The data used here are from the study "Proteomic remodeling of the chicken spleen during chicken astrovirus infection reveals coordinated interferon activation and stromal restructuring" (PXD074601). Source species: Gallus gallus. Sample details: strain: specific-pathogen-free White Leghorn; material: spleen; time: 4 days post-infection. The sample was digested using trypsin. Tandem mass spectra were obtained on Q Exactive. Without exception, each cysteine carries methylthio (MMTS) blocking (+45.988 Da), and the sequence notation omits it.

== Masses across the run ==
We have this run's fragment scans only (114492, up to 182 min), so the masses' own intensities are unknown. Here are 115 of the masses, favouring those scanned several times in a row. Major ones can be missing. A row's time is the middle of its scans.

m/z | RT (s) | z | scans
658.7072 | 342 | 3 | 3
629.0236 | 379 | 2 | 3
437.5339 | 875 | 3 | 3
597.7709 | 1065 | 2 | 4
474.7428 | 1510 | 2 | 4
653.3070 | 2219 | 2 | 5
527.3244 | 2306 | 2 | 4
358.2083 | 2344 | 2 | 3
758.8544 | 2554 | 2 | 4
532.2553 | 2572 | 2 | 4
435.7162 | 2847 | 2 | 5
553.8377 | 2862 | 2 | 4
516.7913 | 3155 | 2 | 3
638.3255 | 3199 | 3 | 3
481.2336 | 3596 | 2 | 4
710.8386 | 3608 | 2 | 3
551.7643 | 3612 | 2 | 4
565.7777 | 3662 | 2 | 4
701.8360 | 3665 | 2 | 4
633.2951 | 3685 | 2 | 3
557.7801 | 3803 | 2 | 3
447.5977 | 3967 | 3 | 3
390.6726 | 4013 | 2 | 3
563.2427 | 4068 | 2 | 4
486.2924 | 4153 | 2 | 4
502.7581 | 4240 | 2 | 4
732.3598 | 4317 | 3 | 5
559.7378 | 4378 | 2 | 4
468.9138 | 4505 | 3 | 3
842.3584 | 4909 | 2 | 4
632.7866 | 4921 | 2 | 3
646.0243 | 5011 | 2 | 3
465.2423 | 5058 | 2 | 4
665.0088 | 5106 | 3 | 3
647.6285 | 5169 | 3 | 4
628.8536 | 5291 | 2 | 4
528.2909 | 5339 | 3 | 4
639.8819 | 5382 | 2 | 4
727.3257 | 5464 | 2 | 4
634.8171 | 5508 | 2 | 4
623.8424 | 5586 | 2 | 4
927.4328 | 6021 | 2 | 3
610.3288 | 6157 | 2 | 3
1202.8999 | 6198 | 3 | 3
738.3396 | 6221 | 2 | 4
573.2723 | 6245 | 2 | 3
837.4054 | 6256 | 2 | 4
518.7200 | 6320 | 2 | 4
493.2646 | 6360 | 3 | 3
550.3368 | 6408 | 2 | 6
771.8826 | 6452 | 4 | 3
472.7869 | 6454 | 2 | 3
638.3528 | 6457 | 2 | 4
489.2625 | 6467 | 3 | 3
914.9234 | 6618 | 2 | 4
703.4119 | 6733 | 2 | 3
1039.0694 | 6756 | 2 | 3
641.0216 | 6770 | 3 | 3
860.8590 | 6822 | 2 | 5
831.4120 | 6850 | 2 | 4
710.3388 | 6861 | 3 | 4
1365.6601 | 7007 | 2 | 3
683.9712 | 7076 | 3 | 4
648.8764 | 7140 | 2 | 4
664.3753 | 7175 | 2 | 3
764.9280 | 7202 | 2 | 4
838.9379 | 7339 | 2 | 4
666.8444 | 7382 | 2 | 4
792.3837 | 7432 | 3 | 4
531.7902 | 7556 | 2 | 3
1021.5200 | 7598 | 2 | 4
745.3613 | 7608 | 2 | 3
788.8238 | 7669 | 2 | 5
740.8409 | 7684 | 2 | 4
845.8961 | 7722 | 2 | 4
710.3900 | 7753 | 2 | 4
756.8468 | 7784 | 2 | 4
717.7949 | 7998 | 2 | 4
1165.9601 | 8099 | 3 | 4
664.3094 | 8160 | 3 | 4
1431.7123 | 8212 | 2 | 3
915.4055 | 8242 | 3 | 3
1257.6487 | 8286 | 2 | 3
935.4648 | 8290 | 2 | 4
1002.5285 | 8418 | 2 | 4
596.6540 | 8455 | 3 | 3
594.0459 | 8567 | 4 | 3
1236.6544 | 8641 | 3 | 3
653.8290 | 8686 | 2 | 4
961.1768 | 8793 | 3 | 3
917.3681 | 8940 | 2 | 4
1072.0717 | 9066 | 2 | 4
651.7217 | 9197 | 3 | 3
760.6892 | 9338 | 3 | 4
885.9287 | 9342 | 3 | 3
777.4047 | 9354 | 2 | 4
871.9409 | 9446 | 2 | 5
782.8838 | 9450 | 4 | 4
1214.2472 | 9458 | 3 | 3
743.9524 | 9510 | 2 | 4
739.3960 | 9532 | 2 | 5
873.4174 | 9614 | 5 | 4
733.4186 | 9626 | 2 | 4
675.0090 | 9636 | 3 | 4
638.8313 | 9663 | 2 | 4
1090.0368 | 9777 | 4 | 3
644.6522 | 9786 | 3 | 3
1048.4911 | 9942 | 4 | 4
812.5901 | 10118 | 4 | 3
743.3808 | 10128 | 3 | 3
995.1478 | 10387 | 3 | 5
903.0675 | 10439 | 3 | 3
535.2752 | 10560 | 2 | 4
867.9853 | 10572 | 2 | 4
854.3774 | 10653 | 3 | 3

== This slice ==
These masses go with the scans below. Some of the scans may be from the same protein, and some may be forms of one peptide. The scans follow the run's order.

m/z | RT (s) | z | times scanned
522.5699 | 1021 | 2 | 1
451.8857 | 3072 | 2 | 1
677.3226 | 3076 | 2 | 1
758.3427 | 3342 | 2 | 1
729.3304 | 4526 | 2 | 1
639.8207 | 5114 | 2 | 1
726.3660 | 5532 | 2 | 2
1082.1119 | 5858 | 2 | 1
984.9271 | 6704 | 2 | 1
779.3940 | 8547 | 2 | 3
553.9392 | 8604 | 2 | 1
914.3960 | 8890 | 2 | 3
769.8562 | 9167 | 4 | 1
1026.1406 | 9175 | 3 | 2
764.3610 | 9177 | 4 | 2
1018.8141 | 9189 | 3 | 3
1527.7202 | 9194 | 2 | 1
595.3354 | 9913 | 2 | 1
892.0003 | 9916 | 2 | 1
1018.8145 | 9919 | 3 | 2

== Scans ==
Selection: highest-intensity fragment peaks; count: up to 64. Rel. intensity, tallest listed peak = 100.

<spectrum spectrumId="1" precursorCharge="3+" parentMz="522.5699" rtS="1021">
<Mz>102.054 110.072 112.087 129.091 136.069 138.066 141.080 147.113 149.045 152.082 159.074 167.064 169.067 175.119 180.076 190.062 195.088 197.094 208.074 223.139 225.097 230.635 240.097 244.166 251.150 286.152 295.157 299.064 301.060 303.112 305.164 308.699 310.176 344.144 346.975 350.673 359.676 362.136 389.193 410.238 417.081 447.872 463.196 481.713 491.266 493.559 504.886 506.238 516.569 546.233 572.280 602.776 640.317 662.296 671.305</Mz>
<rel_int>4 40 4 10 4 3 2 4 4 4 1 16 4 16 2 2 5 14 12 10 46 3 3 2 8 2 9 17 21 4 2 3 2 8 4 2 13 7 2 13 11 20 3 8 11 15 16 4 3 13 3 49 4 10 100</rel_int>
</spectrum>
Fragment ions: {"175.119": "y1", "230.635": "y3(2+)", "295.157": "y4(2+)", "359.676": "y5(2+)", "481.713": "y7(2+)", "546.233": "y8(2+)", "602.776": "y9(2+)", "671.305": "y10(2+)", "447.872": "y10(3+)", "493.559": "y11(3+)", "225.097": "b2", "286.152": "y2-18", "572.280": "y4-17", "350.673": "y5-18(2+)", "662.296": "y10-18(2+)", "344.144": "b3-18", "516.569": "precursor-18(3+)", "251.150": "internal HL", "102.054": "E immonium", "110.072": "H immonium", "112.087": "R-17 immonium"}
Proposed sequence: SHHLEEDEERER
Estimated probability: 99%
Alternative assignments: -
From: Potassium channel tetramerization domain containing 10 (KCTD10, A0A8V0ZKG8)

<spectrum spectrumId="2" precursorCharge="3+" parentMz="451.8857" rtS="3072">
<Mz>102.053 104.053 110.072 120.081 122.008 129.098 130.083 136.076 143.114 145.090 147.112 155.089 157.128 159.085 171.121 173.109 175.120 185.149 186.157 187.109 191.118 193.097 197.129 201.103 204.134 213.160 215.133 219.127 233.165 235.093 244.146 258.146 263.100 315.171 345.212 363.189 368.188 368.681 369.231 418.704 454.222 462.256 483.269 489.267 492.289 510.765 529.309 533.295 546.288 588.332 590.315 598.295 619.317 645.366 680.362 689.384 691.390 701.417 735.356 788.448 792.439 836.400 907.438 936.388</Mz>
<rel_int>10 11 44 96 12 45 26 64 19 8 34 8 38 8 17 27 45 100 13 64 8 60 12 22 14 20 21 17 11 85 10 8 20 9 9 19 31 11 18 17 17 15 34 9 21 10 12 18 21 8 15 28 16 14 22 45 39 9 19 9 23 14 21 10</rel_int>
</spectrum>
Fragment ions: {"175.120": "y1", "483.269": "y4", "598.295": "y5", "735.356": "y6", "836.400": "y7", "418.704": "y7(2+)", "907.438": "y8", "454.222": "y8(2+)", "510.765": "y9(2+)", "546.288": "y10(2+)", "122.008": "a1", "235.093": "a2", "110.072": "H immonium"}
Proposed sequence: CLALATHDNPPR
Estimated probability: 99%
Alternative assignments: -
From: Sarcoplasmic/endoplasmic reticulum calcium ATPase 2 (ATP2A2, Q03669)

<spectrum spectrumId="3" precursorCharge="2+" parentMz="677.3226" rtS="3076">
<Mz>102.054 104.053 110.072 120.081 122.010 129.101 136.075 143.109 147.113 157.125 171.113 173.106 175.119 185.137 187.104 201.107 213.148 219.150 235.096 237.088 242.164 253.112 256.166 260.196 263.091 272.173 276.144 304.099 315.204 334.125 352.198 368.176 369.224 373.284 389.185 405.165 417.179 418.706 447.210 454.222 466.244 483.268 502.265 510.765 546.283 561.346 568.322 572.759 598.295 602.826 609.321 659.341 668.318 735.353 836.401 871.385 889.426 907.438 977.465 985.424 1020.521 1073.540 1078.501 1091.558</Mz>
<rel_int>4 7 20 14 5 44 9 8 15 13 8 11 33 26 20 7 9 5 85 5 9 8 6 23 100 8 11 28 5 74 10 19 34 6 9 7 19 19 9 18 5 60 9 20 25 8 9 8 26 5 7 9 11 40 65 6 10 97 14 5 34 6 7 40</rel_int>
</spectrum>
The same neutral mass as scan 2, at another charge and at about the same time. The peaks in common include scan 2's y5, y6, y7, y7(2+), y8, y8(2+), y9(2+) and y10(2+).
Fragment ions: {"175.119": "y1", "272.173": "y2", "369.224": "y3", "483.268": "y4", "598.295": "y5", "735.353": "y6", "368.176": "y6(2+)", "836.401": "y7", "418.706": "y7(2+)", "907.438": "y8", "454.222": "y8(2+)", "1020.521": "y9", "510.765": "y9(2+)", "1091.558": "y10", "546.283": "y10(2+)", "602.826": "y11(2+)", "263.091": "b2", "334.125": "b3", "447.210": "b4", "871.385": "b8", "985.424": "b9", "352.198": "y3-17", "466.244": "y4-17", "889.426": "y8-18", "1073.540": "y10-18", "122.010": "a1", "235.096": "a2", "668.318": "precursor-18(2+)", "256.166": "internal ALA", "110.072": "H immonium"}
Proposed sequence: CLALATHDNPPR
Estimated probability: 99%
Alternative assignments: -
From: Sarcoplasmic/endoplasmic reticulum calcium ATPase 2 (ATP2A2, Q03669)

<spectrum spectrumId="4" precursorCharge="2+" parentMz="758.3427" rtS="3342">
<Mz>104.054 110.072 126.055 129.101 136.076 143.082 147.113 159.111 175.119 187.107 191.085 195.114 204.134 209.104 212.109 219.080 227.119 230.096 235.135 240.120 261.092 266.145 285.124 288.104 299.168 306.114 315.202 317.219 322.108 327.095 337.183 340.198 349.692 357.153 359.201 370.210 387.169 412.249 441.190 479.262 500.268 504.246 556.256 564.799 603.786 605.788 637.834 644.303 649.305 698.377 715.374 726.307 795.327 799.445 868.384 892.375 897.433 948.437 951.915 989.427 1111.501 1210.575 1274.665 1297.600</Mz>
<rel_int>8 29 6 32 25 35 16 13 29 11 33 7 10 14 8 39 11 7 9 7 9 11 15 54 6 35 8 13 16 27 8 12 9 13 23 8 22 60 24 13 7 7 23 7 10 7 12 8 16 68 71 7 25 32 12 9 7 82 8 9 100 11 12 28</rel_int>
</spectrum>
Fragment ions: {"175.119": "y1", "359.201": "y3", "799.445": "y7", "948.437": "y8", "1111.501": "y9", "556.256": "y9(2+)", "1210.575": "y10", "605.788": "y10(2+)", "1297.600": "y11", "649.305": "y11(2+)", "219.080": "b2", "306.114": "b3", "288.104": "b3-18", "387.169": "b4-18", "191.085": "a2", "187.107": "internal SV", "340.198": "internal PNK", "104.054": "M immonium", "136.076": "Y immonium"}
Proposed sequence: SMSVYCTPNKPSR
Estimated probability: 99%
Alternative assignments: -
From: Sarcoplasmic/endoplasmic reticulum calcium ATPase 2 (ATP2A2, Q03669)

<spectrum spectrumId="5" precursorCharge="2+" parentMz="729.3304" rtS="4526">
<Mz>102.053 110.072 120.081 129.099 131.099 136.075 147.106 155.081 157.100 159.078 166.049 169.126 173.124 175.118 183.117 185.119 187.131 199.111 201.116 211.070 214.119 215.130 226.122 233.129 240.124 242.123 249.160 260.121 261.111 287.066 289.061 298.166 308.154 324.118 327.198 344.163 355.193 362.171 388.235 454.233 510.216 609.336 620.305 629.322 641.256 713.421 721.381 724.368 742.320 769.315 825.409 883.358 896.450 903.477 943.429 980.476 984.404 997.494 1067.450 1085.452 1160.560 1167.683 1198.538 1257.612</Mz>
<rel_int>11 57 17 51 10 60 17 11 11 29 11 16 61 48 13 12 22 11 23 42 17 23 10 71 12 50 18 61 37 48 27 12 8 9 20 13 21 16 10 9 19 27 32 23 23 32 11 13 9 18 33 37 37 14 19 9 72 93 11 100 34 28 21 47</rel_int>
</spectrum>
Fragment ions: {"175.118": "y1", "324.118": "y2", "510.216": "y4", "641.256": "y5", "769.315": "y6", "883.358": "y7", "984.404": "y8", "1085.452": "y9", "1198.538": "y10", "159.078": "b2", "260.121": "b3", "1067.450": "y9-18"}
Proposed sequence: TGTLTTNQMSVCR
Estimated probability: 99%
Alternative assignments: -
From: Sarcoplasmic/endoplasmic reticulum calcium ATPase 2 (ATP2A2, Q03669) (or a close relative)

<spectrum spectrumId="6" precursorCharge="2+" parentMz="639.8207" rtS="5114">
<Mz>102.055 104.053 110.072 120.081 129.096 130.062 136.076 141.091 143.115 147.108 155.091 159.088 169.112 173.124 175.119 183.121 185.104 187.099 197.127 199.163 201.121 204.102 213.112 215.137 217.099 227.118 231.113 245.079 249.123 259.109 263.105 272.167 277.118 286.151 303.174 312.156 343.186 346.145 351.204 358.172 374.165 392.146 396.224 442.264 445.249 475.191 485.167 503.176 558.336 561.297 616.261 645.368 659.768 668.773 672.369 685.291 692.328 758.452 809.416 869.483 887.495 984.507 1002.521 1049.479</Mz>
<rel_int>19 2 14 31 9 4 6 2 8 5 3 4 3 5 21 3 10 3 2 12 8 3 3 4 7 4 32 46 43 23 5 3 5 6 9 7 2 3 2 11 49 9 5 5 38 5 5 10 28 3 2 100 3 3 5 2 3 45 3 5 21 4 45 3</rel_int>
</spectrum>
Fragment ions: {"175.119": "y1", "303.174": "y2", "445.249": "y4", "558.336": "y5", "645.368": "y6", "758.452": "y7", "887.495": "y8", "1002.521": "y9", "277.118": "b2", "392.146": "b3", "286.151": "y2-17", "869.483": "y8-18", "984.507": "y9-18", "259.109": "b2-18", "503.176": "b4-18", "616.261": "b5-18", "102.055": "a1", "249.123": "a2", "245.079": "internal DE", "263.105": "internal FD", "120.081": "F immonium"}
Proposed sequence: EFDELSLAAQR
Estimated probability: 99%
Alternative assignments: -
From: Sarcoplasmic/endoplasmic reticulum calcium ATPase 2 (ATP2A2, Q03669)

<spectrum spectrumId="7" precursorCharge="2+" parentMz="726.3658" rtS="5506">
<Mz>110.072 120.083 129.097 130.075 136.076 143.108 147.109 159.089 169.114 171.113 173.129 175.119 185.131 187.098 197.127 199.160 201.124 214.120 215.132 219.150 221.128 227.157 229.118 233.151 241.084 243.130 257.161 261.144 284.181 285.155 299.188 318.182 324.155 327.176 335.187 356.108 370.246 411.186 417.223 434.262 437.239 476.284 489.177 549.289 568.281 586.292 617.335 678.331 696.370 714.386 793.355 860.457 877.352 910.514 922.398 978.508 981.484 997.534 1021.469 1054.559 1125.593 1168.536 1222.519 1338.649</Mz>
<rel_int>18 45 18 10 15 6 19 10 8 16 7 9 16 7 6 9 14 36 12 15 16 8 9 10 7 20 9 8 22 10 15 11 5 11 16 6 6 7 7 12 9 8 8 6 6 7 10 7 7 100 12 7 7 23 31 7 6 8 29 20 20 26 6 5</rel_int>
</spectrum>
Fragment ions: {"434.262": "y4", "549.289": "y5", "678.331": "y6", "793.355": "y7", "922.398": "y8", "1021.469": "y9", "1168.536": "y10", "1338.649": "y12", "171.113": "b2", "318.182": "internal GIF", "120.083": "F immonium"}
Proposed sequence: IGIFVEDEDVSTK
Estimated probability: 99%
Alternative assignments: -
From: Sarcoplasmic/endoplasmic reticulum calcium ATPase 2 (ATP2A2, Q03669)
Looks chimeric with: GGVIAGSPVPPEIMK [z=2] - b3 214.120, y5 617.335, y6 714.386, y9 997.534, y10 1054.559, y11 1125.593

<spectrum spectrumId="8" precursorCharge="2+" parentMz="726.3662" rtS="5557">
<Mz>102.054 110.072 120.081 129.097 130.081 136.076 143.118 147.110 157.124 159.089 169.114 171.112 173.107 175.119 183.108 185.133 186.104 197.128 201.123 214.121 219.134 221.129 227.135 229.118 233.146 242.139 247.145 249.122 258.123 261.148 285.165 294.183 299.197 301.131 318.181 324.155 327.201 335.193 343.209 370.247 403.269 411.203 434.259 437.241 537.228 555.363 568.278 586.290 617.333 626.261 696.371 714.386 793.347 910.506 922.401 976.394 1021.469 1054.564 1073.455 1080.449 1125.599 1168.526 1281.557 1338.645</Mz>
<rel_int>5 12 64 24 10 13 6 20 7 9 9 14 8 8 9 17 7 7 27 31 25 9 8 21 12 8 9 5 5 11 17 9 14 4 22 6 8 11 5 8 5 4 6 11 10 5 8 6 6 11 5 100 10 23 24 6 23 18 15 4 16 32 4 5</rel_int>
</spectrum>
The same precursor as scan 7. The peaks in common include scan 7's b2, y4, y7, y8, y9, y10 and y12.
Fragment ions: {"147.110": "y1", "335.193": "y3", "434.259": "y4", "793.347": "y7", "922.401": "y8", "1021.469": "y9", "1168.526": "y10", "1338.645": "y12", "171.112": "b2", "143.118": "a2", "318.181": "internal GIF", "102.054": "E immonium", "120.081": "F immonium"}
Proposed sequence: IGIFVEDEDVSTK
Estimated probability: 99%
Alternative assignments: -
From: Sarcoplasmic/endoplasmic reticulum calcium ATPase 2 (ATP2A2, Q03669)
Looks chimeric with: GGVIAGSPVPPEIMK [z=2] - b4 327.201, y5 617.333, y6 714.386, y8 910.506, y10 1054.564, y11 1125.599

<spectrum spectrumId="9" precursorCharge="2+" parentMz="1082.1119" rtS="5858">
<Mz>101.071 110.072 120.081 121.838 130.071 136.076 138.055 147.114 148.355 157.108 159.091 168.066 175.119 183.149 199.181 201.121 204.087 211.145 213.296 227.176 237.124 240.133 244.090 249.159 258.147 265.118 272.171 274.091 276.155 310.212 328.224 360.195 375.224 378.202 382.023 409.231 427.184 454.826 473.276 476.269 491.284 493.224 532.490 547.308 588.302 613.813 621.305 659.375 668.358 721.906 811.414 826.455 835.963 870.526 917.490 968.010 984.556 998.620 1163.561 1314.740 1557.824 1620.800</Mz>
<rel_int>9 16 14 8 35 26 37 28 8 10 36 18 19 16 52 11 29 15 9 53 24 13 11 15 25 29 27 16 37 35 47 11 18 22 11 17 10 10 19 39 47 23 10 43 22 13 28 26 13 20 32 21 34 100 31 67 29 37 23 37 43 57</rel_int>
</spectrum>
Fragment ions: {"147.114": "y1", "276.155": "y2", "375.224": "y3", "476.269": "y4", "547.308": "y5", "870.526": "y8", "998.620": "y9", "1314.740": "y12", "721.906": "y13(2+)", "1557.824": "y14", "835.963": "y15(2+)", "917.490": "y16(2+)", "968.010": "y17(2+)", "227.176": "b2", "328.224": "b3", "491.284": "b4", "258.147": "y2-18", "310.212": "b3-18", "473.276": "b4-18", "199.181": "a2", "183.149": "internal PL-28", "201.121": "internal TV", "211.145": "internal PL", "237.124": "internal TY-28", "244.090": "internal DQ", "265.118": "internal TY", "378.202": "internal ITY", "493.224": "internal TYLD", "101.071": "Q immonium", "136.076": "Y immonium"}
Proposed sequence: IITYLDQSTQKPLIATVEK via the M+2 peak
Estimated probability: 99%
Alternative assignments: -
From: Cullin-4B (CUL4B, A0A8V0YLW8)

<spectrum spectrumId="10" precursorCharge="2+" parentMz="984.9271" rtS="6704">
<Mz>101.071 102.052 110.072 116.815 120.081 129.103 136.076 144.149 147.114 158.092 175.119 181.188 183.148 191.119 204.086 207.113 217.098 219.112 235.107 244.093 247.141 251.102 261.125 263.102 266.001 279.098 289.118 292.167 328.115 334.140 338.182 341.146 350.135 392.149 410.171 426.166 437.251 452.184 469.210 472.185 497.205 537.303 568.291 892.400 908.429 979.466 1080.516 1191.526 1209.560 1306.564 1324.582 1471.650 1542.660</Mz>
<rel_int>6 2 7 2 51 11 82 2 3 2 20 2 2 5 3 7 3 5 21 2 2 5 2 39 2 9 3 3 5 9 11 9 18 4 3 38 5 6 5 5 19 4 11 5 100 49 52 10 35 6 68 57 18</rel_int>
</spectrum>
Fragment ions: {"175.119": "y1", "338.182": "y2", "437.251": "y3", "568.291": "y4", "908.429": "y7", "979.466": "y8", "1080.516": "y9", "1209.560": "y10", "1324.582": "y11", "1471.650": "y12", "263.102": "b2", "426.166": "b3", "497.205": "b4", "158.092": "y1-17", "1306.564": "y11-18", "235.107": "a2", "469.210": "a4", "191.119": "internal AF-28", "219.112": "internal AF", "244.093": "internal NE", "251.102": "internal DY-28", "279.098": "internal DY", "334.140": "internal AFD", "341.146": "internal PNE", "350.135": "internal DYA", "472.185": "internal PNEM", "120.081": "F immonium", "136.076": "Y immonium"}
Proposed sequence: FDYAFDETAPNEMVYR via the M+1 peak
Estimated probability: 99%
Alternative assignments: -
From: Kinesin-like protein KIF2A (KIF2A, Q5ZKV8)

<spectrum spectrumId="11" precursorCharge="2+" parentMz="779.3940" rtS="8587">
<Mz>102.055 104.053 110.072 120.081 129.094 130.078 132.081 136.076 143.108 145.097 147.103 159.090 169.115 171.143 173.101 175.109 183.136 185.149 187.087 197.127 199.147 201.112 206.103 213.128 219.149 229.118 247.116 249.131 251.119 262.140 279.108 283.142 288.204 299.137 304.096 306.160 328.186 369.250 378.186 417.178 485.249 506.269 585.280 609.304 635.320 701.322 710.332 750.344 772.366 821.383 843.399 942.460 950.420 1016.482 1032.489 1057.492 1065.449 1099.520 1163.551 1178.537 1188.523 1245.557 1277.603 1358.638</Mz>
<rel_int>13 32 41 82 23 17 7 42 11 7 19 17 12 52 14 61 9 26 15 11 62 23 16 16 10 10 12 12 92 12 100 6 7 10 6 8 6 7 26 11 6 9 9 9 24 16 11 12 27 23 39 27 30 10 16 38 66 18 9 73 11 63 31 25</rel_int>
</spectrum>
Fragment ions: nothing assigned
Proposed sequence: unassigned
Seems to contain ions of: MFVLDEADEMLSR [z=2] - b3 378.186, y5 635.320, y6 750.344, y7 821.383, y8 950.420, y9 1065.449, y10 1178.537, y11 1277.603

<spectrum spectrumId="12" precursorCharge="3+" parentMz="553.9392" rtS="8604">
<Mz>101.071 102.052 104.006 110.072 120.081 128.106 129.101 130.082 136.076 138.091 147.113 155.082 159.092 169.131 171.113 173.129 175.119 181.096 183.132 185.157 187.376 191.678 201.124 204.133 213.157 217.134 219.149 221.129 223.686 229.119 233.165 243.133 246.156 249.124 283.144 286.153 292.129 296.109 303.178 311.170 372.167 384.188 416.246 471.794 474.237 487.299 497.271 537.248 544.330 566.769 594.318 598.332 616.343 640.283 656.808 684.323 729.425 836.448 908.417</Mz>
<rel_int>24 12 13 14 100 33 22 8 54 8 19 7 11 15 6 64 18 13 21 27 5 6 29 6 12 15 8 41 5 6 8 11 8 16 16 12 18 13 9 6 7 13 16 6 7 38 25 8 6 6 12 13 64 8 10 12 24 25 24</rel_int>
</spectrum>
Fragment ions: {"147.113": "y1", "296.109": "y2", "537.248": "y4", "684.323": "y5", "908.417": "y7", "656.808": "y10(2+)", "201.124": "b2", "129.101": "y1-18", "566.769": "y9-17(2+)", "173.129": "a2", "372.167": "internal SHF", "101.071": "Q immonium", "110.072": "H immonium", "120.081": "F immonium", "136.076": "Y immonium"}
Proposed sequence: VTFYQLSHFLQCK
Estimated probability: 99%
Alternative assignments: -
From: Sarcoplasmic/endoplasmic reticulum calcium ATPase 2 (ATP2A2, Q03669)

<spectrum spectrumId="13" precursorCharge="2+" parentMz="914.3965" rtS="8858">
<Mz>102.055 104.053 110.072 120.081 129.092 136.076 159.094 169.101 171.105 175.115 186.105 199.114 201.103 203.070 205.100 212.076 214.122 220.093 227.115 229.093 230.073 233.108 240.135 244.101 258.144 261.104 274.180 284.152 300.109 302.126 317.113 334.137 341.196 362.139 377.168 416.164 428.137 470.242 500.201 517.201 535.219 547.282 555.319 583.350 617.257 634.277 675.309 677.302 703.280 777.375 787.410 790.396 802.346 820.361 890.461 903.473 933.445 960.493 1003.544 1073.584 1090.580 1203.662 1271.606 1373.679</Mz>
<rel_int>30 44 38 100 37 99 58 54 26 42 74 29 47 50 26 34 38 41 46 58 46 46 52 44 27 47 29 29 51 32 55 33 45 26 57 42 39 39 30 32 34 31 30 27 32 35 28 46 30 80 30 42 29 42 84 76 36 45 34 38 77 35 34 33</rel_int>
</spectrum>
Fragment ions: {"220.093": "y2", "334.137": "y3", "258.144": "b3", "634.277": "b6", "820.361": "b7", "933.445": "b8", "240.135": "b3-18", "617.257": "b6-17", "802.346": "b7-18", "362.139": "internal ETM", "102.055": "E immonium", "104.053": "M immonium", "120.081": "F immonium"}
Proposed sequence: VSAFNDWIAETMENNS
Estimated probability: 90%
Alternative assignments: -
From: Chymotrypsin like elastase 3B (CELA3B, A0A8V0Z351)

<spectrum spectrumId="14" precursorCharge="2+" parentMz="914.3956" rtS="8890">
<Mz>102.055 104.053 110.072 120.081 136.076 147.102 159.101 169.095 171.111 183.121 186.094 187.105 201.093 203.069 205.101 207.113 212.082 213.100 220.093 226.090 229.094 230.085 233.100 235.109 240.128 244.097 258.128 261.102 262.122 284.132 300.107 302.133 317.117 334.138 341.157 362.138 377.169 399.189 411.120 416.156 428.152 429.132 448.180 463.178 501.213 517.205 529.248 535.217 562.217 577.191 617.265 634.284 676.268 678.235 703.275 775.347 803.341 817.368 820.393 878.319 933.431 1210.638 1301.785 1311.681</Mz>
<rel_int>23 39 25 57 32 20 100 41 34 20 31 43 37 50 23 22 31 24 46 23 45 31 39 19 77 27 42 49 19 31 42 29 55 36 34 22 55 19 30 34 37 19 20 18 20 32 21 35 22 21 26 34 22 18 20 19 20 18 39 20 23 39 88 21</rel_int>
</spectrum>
Same precursor as scan 13. The peaks in common include scan 13's b6, b8, y2 and y3.
Fragment ions: {"220.093": "y2", "334.138": "y3", "463.178": "y4", "187.105": "b2", "634.284": "b6", "933.431": "b8", "203.069": "y2-17", "577.191": "y5-17", "678.235": "y6-17", "878.319": "y8-17", "169.095": "b2-18", "617.265": "b6-17", "803.341": "b7-17", "302.133": "internal AET", "362.138": "internal ETM", "416.156": "internal NDW", "448.180": "internal AFND", "102.055": "E immonium", "104.053": "M immonium", "120.081": "F immonium"}
Proposed sequence: VSAFNDWIAETMENNS
Estimated probability: 90%
Alternative assignments: -
From: Chymotrypsin like elastase 3B (CELA3B, A0A8V0Z351)

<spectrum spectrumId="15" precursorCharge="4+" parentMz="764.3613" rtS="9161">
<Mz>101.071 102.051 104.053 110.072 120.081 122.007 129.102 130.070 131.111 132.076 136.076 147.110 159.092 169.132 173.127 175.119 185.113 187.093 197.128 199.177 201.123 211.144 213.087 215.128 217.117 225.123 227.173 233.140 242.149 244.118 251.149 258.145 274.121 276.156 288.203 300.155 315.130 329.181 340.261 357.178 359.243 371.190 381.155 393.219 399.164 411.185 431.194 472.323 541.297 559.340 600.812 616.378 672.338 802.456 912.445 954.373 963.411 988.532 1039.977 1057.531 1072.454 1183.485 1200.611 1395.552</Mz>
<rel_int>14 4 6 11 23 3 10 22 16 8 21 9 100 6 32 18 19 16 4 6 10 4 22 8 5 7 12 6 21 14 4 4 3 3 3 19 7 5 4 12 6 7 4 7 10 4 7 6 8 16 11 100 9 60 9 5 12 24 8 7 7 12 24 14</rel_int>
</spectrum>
Fragment ions: {"175.119": "y1", "288.203": "y2", "359.243": "y3", "472.323": "y4", "616.378": "y6", "802.456": "y7", "988.532": "y8", "1200.611": "y10", "600.812": "y10(2+)", "242.149": "b2", "357.178": "b3", "541.297": "b5", "672.338": "b6", "393.219": "y7-17(2+)", "225.123": "b2-17", "411.185": "b4-17", "329.181": "a3", "169.132": "internal PV-28", "173.127": "internal SL-28", "197.128": "internal PV", "201.123": "internal SL", "213.087": "internal PD", "258.145": "internal GSL", "300.155": "internal DAL", "315.130": "internal QDA", "399.164": "internal PDW", "431.194": "internal DALM", "101.071": "Q immonium", "104.053": "M immonium", "110.072": "H immonium", "159.092": "W immonium"}
Proposed sequence: LQDALMPVVDHEQCTQPDWWGSLAIR
Estimated probability: 90%
Alternative assignments: -
From: Chymotrypsin like elastase 3B (CELA3B, A0A8V0Z351)

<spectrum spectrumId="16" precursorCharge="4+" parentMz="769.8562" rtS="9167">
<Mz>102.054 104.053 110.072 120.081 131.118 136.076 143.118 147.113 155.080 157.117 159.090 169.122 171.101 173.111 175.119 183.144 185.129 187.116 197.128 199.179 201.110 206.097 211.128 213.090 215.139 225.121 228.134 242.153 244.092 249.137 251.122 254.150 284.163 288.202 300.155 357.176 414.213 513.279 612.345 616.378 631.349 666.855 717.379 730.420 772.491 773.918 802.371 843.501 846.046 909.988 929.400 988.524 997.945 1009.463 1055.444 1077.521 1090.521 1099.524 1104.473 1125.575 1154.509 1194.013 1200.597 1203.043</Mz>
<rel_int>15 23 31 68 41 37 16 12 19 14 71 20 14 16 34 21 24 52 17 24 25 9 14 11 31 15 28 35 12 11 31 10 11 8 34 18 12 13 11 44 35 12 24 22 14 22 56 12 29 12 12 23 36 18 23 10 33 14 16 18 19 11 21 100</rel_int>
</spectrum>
Against scan 15, this peptide measures about 21.98 Da heavier. The peaks in common include scan 15's b2, b3, y1, y2, y6, y8 and y10.
Fragment ions: {"175.119": "y1", "288.202": "y2", "616.378": "y6", "988.524": "y8", "1200.597": "y10", "929.400": "y15(2+)", "997.945": "y16(2+)", "1055.444": "y17(2+)", "1154.509": "y19(2+)", "1203.043": "y20(2+)", "802.371": "y20(3+)", "846.046": "y21(3+)", "242.153": "b2", "357.176": "b3", "225.121": "b2-17", "300.155": "internal DAL", "104.053": "M immonium", "110.072": "H immonium", "159.090": "W immonium"}
Proposed sequence: LQDALMPVVDHEQCTQPDWWGSLAIR, carrying a sodium ion in place of a proton (+21.982 Da) at an undetermined site
Estimated probability: 90%
Alternative assignments: -
From: Chymotrypsin like elastase 3B (CELA3B, A0A8V0Z351)

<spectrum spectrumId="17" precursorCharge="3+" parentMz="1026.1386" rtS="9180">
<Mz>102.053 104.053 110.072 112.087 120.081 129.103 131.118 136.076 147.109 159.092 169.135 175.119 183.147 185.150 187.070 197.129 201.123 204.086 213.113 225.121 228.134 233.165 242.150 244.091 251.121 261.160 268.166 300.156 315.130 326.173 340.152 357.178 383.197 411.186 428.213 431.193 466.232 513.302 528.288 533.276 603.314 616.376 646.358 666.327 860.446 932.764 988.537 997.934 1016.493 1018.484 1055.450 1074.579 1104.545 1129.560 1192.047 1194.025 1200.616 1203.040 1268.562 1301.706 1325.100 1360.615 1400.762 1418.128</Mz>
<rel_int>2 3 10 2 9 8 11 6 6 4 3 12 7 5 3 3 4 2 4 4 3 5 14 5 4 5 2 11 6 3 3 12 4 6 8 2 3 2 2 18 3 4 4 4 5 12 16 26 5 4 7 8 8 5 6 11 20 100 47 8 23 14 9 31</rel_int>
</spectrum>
Fragment ions: {"175.119": "y1", "616.376": "y6", "988.537": "y8", "1200.616": "y10", "997.934": "y16(2+)", "1055.450": "y17(2+)", "1203.040": "y20(2+)", "1268.562": "y21(2+)", "1325.100": "y22(2+)", "1360.615": "y23(2+)", "1418.128": "y24(2+)", "242.150": "b2", "357.178": "b3", "428.213": "b4", "1194.025": "y20-18(2+)", "225.121": "b2-17", "340.152": "b3-17", "411.186": "b4-17", "169.135": "internal PV-28", "187.070": "internal DA", "197.129": "internal PV", "201.123": "internal SL", "244.091": "internal QD", "300.156": "internal DAL", "315.130": "internal QDA", "431.193": "internal DALM", "104.053": "M immonium", "110.072": "H immonium", "112.087": "R-17 immonium", "159.092": "W immonium"}
Proposed sequence: LQDALMPVVDHEQCTQPDWWGSLAIR + a sodium ion in place of a proton (+21.982 Da) (site open)
Estimated probability: 40%
Alternative assignments: -
From: Chymotrypsin like elastase 3B (CELA3B, A0A8V0Z351), if the peptide is right

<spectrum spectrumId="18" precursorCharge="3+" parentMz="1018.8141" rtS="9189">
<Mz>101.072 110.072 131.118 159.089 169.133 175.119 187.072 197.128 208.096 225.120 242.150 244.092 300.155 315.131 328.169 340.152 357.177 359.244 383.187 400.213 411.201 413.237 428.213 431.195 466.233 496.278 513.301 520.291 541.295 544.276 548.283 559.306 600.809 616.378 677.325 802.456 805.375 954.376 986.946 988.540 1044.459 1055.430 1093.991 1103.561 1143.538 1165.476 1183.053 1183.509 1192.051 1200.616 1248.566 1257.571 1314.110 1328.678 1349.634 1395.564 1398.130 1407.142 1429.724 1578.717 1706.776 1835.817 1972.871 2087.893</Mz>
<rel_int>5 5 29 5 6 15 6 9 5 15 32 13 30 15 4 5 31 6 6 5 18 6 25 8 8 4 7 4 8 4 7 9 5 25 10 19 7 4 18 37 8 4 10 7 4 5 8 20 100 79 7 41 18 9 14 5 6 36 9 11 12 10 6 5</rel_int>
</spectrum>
Same neutral mass as scan 15, in a different charge state and at about the same time. Recurring here: scan 15's b5, y1, y3, y6, y7, y8, y10 and y10(2+).
Fragment ions: {"175.119": "y1", "359.244": "y3", "616.378": "y6", "802.456": "y7", "988.540": "y8", "1103.561": "y9", "1200.616": "y10", "600.809": "y10(2+)", "1328.678": "y11", "1429.724": "y12", "1578.717": "y13", "1706.776": "y14", "1835.817": "y15", "1972.871": "y16", "986.946": "y16(2+)", "2087.893": "y17", "1044.459": "y17(2+)", "1093.991": "y18(2+)", "1143.538": "y19(2+)", "1192.051": "y20(2+)", "1257.571": "y21(2+)", "1314.110": "y22(2+)", "1349.634": "y23(2+)", "1407.142": "y24(2+)", "242.150": "b2", "357.177": "b3", "428.213": "b4", "541.295": "b5", "1183.053": "y20-18(2+)", "1398.130": "y24-18(2+)", "225.120": "b2-17", "340.152": "b3-17", "513.301": "a5", "169.133": "internal PV-28", "187.072": "internal DA", "197.128": "internal PV", "244.092": "internal QD", "300.155": "internal DAL", "315.131": "internal QDA", "328.169": "internal MPV", "431.195": "internal DALM", "548.283": "internal PVVDH", "677.325": "internal PVVDHE", "101.072": "Q immonium", "110.072": "H immonium", "159.089": "W immonium"}
Proposed sequence: LQDALMPVVDHEQCTQPDWWGSLAIR
Estimated probability: 99%
Alternative assignments: -
From: Chymotrypsin like elastase 3B (CELA3B, A0A8V0Z351)

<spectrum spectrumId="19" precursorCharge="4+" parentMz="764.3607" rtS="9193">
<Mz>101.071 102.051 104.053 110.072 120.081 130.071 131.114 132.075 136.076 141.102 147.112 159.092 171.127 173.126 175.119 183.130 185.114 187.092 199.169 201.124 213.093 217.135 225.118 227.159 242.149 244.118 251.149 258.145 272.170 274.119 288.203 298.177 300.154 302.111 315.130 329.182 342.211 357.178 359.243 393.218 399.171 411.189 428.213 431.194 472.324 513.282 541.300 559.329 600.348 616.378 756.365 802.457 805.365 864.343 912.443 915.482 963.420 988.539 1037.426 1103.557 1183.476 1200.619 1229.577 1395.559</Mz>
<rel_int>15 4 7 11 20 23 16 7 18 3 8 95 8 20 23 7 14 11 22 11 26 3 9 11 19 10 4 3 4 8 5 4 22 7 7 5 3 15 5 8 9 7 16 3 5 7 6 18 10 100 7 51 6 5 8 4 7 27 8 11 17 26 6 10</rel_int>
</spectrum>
The same precursor as scan 15. Recurring here: that scan's y1, y2, y3, y4, y6, y7, y8 and y10.
Fragment ions: {"175.119": "y1", "288.203": "y2", "359.243": "y3", "472.324": "y4", "616.378": "y6", "802.457": "y7", "988.539": "y8", "1103.557": "y9", "1200.619": "y10", "242.149": "b2", "357.178": "b3", "428.213": "b4", "541.300": "b5", "342.211": "y3-17", "393.218": "y7-17(2+)", "411.189": "b4-17", "329.182": "a3", "201.124": "internal SL", "258.145": "internal GSL", "274.119": "internal DW-28", "300.154": "internal DAL", "302.111": "internal DW", "315.130": "internal QDA", "431.194": "internal DALM", "101.071": "Q immonium", "104.053": "M immonium", "110.072": "H immonium", "159.092": "W immonium"}
Proposed sequence: LQDALMPVVDHEQCTQPDWWGSLAIR
Estimated probability: 99%
Alternative assignments: -
From: Chymotrypsin like elastase 3B (CELA3B, A0A8V0Z351)

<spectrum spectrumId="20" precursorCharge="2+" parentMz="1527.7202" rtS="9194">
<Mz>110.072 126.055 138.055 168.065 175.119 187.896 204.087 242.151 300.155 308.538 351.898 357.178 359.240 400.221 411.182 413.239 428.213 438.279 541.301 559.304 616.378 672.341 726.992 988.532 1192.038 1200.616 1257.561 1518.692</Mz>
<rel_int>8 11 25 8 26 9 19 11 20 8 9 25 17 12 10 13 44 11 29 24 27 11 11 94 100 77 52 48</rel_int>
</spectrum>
The same neutral mass as scan 18, in a different charge state and at about the same time. Recurring here: that scan's b5, y1, y3, y6, y8, y10, y20(2+) and y21(2+).
Fragment ions: {"175.119": "y1", "359.240": "y3", "616.378": "y6", "988.532": "y8", "1200.616": "y10", "1192.038": "y20(2+)", "1257.561": "y21(2+)", "242.151": "b2", "357.178": "b3", "428.213": "b4", "541.301": "b5", "672.341": "b6", "411.182": "b4-17", "400.221": "a4", "1518.692": "precursor-18(2+)", "300.155": "internal DAL", "110.072": "H immonium"}
Proposed sequence: LQDALMPVVDHEQCTQPDWWGSLAIR
Estimated probability: 90%
Alternative assignments: -
From: Chymotrypsin like elastase 3B (CELA3B, A0A8V0Z351)

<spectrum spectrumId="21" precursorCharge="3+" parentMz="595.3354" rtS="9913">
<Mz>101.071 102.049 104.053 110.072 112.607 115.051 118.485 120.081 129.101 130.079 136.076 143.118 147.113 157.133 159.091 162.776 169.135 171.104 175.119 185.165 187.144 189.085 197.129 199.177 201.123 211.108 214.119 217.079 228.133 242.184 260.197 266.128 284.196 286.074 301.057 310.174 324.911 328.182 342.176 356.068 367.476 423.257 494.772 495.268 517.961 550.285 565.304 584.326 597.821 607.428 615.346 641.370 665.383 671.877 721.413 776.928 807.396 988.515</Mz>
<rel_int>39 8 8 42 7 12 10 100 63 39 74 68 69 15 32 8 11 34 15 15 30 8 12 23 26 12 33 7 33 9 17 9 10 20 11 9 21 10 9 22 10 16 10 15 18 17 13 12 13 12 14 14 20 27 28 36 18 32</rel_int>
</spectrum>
Fragment ions: {"147.113": "y1", "260.197": "y2", "423.257": "y3", "665.383": "y5", "988.515": "y7", "494.772": "y7(2+)", "615.346": "y9(2+)", "671.877": "y10(2+)", "721.413": "y11(2+)", "115.051": "b2", "214.119": "b3", "342.176": "b4", "129.101": "y1-18", "550.285": "y8-17(2+)", "776.928": "y12-17(2+)", "101.071": "Q immonium", "110.072": "H immonium", "136.076": "Y immonium", "159.091": "W immonium"}
Proposed sequence: GGVQVLLQHWIEYIK via the M+1 peak
Estimated probability: 99%
Alternative assignments: -
From: Cullin-4B (CUL4B, A0A8V0YLW8)

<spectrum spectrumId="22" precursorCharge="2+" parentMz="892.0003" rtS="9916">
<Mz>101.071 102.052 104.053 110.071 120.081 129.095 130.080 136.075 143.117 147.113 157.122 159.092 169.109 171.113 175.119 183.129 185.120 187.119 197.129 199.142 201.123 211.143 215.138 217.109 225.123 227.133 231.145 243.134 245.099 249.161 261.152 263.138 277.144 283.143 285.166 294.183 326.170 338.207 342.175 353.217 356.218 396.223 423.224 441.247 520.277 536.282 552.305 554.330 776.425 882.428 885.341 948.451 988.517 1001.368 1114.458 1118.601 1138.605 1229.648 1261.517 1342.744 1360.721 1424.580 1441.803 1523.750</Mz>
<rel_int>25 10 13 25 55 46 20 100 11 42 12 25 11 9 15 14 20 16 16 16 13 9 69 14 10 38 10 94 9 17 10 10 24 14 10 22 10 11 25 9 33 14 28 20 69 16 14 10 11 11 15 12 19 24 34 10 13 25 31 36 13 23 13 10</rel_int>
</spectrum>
Fragment ions: {"147.113": "y1", "552.305": "y4", "988.517": "y7", "1229.648": "y9", "1342.744": "y10", "1441.803": "y11", "342.175": "b4", "441.247": "b5", "554.330": "b6", "1118.601": "b10", "1360.721": "b12", "776.425": "y12-18(2+)", "101.071": "Q immonium", "110.071": "H immonium", "136.075": "Y immonium", "159.092": "W immonium"}
Proposed sequence: GGVQVLLQHWIEYIK
Estimated probability: 99%
Alternative assignments: -
From: Cullin-4B (CUL4B, A0A8V0YLW8)

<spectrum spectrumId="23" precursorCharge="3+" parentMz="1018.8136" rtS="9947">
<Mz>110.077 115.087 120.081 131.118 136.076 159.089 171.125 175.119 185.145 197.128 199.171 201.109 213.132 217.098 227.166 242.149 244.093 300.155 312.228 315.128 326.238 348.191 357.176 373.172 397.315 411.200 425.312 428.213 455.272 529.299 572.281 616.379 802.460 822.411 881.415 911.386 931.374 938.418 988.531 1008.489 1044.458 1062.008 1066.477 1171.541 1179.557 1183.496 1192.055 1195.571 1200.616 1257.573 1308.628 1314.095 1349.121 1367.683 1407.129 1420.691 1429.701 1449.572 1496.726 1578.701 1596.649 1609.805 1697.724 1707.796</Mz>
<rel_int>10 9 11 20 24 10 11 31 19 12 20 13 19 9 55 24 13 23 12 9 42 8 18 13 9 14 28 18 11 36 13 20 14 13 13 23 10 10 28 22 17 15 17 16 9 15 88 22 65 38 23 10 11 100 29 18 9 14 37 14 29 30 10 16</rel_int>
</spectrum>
Same precursor as scan 18, but 13 min later. Shared peaks include that scan's y10, y12, y13, y17(2+), y20(2+), y21(2+), y22(2+) and y24(2+).
Fragment ions: {"175.119": "y1", "616.379": "y6", "802.460": "y7", "988.531": "y8", "1200.616": "y10", "1429.701": "y12", "1578.701": "y13", "1044.458": "y17(2+)", "1192.055": "y20(2+)", "1257.573": "y21(2+)", "1314.095": "y22(2+)", "1407.129": "y24(2+)", "242.149": "b2", "357.176": "b3", "428.213": "b4", "300.155": "internal DAL", "315.128": "internal QDA", "159.089": "W immonium"}
Proposed sequence: LQDALMPVVDHEQCTQPDWWGSLAIR
Estimated probability: 99%
Alternative assignments: -
From: Chymotrypsin like elastase 3B (CELA3B, A0A8V0Z351)

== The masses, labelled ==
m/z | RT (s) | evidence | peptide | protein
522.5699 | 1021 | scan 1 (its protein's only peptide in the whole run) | SHHLEEDEERER | KCTD10 (rests on one peptide)
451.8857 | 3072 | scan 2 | CLALATHDNPPR | ATP2A2
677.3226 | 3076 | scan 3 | CLALATHDNPPR | ATP2A2
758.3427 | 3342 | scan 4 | SMSVYCTPNKPSR | ATP2A2
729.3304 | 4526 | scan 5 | TGTLTTNQMSVCR | ATP2A2 (or a close relative)
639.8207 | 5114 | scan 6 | EFDELSLAAQR | ATP2A2
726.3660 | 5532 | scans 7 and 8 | IGIFVEDEDVSTK | ATP2A2
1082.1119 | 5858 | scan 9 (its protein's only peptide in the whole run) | IITYLDQSTQKPLIATVEK via the M+2 peak | CUL4B (rests on one peptide)
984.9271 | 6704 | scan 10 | FDYAFDETAPNEMVYR via the M+1 peak | KIF2A
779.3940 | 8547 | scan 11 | unknown | -
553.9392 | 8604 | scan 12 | VTFYQLSHFLQCK | ATP2A2
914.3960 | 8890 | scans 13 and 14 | VSAFNDWIAETMENNS | CELA3B
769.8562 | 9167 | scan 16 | LQDALMPVVDHEQCTQPDWWGSLAIR with a sodium ion in place of a proton (+21.982 Da) (unlocalised) | CELA3B
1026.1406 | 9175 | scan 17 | LQDALMPVVDHEQCTQPDWWGSLAIR with a sodium ion in place of a proton (+21.982 Da); the site is not settled (only a guess) | CELA3B, if the peptide is right
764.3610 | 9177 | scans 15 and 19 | LQDALMPVVDHEQCTQPDWWGSLAIR | CELA3B
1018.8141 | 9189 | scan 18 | LQDALMPVVDHEQCTQPDWWGSLAIR | CELA3B
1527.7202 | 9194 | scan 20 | LQDALMPVVDHEQCTQPDWWGSLAIR | CELA3B
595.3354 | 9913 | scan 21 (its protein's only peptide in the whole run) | GGVQVLLQHWIEYIK via the M+1 peak | CUL4B (rests on one peptide)
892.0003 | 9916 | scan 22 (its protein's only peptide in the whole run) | GGVQVLLQHWIEYIK | CUL4B (rests on one peptide)
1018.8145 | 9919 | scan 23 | LQDALMPVVDHEQCTQPDWWGSLAIR | CELA3B

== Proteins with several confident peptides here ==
- Scans 2, 3, 4, 5, 6, 7, 8 and 12: 6 peptides of Sarcoplasmic/endoplasmic reticulum calcium ATPase 2 (ATP2A2, Q03669). These scans cover residues 353-365, 493-505, 560-571, 638-650, 656-666 and 864-876 of its 1041 residues. 1 of the peptides could also come from a close relative.
- Scans 9, 21 and 22: 2 peptides of Cullin-4B (CUL4B, A0A8V0YLW8). These scans cover residues 365-383 and 422-436 of its 850 residues.
- Scans 13, 14, 15, 16, 18, 19, 20 and 23: 2 peptides of Chymotrypsin like elastase 3B (CELA3B, A0A8V0Z351). These scans cover residues 223-248 and 305-320 of its 320 residues. Scan 17 may belong here too.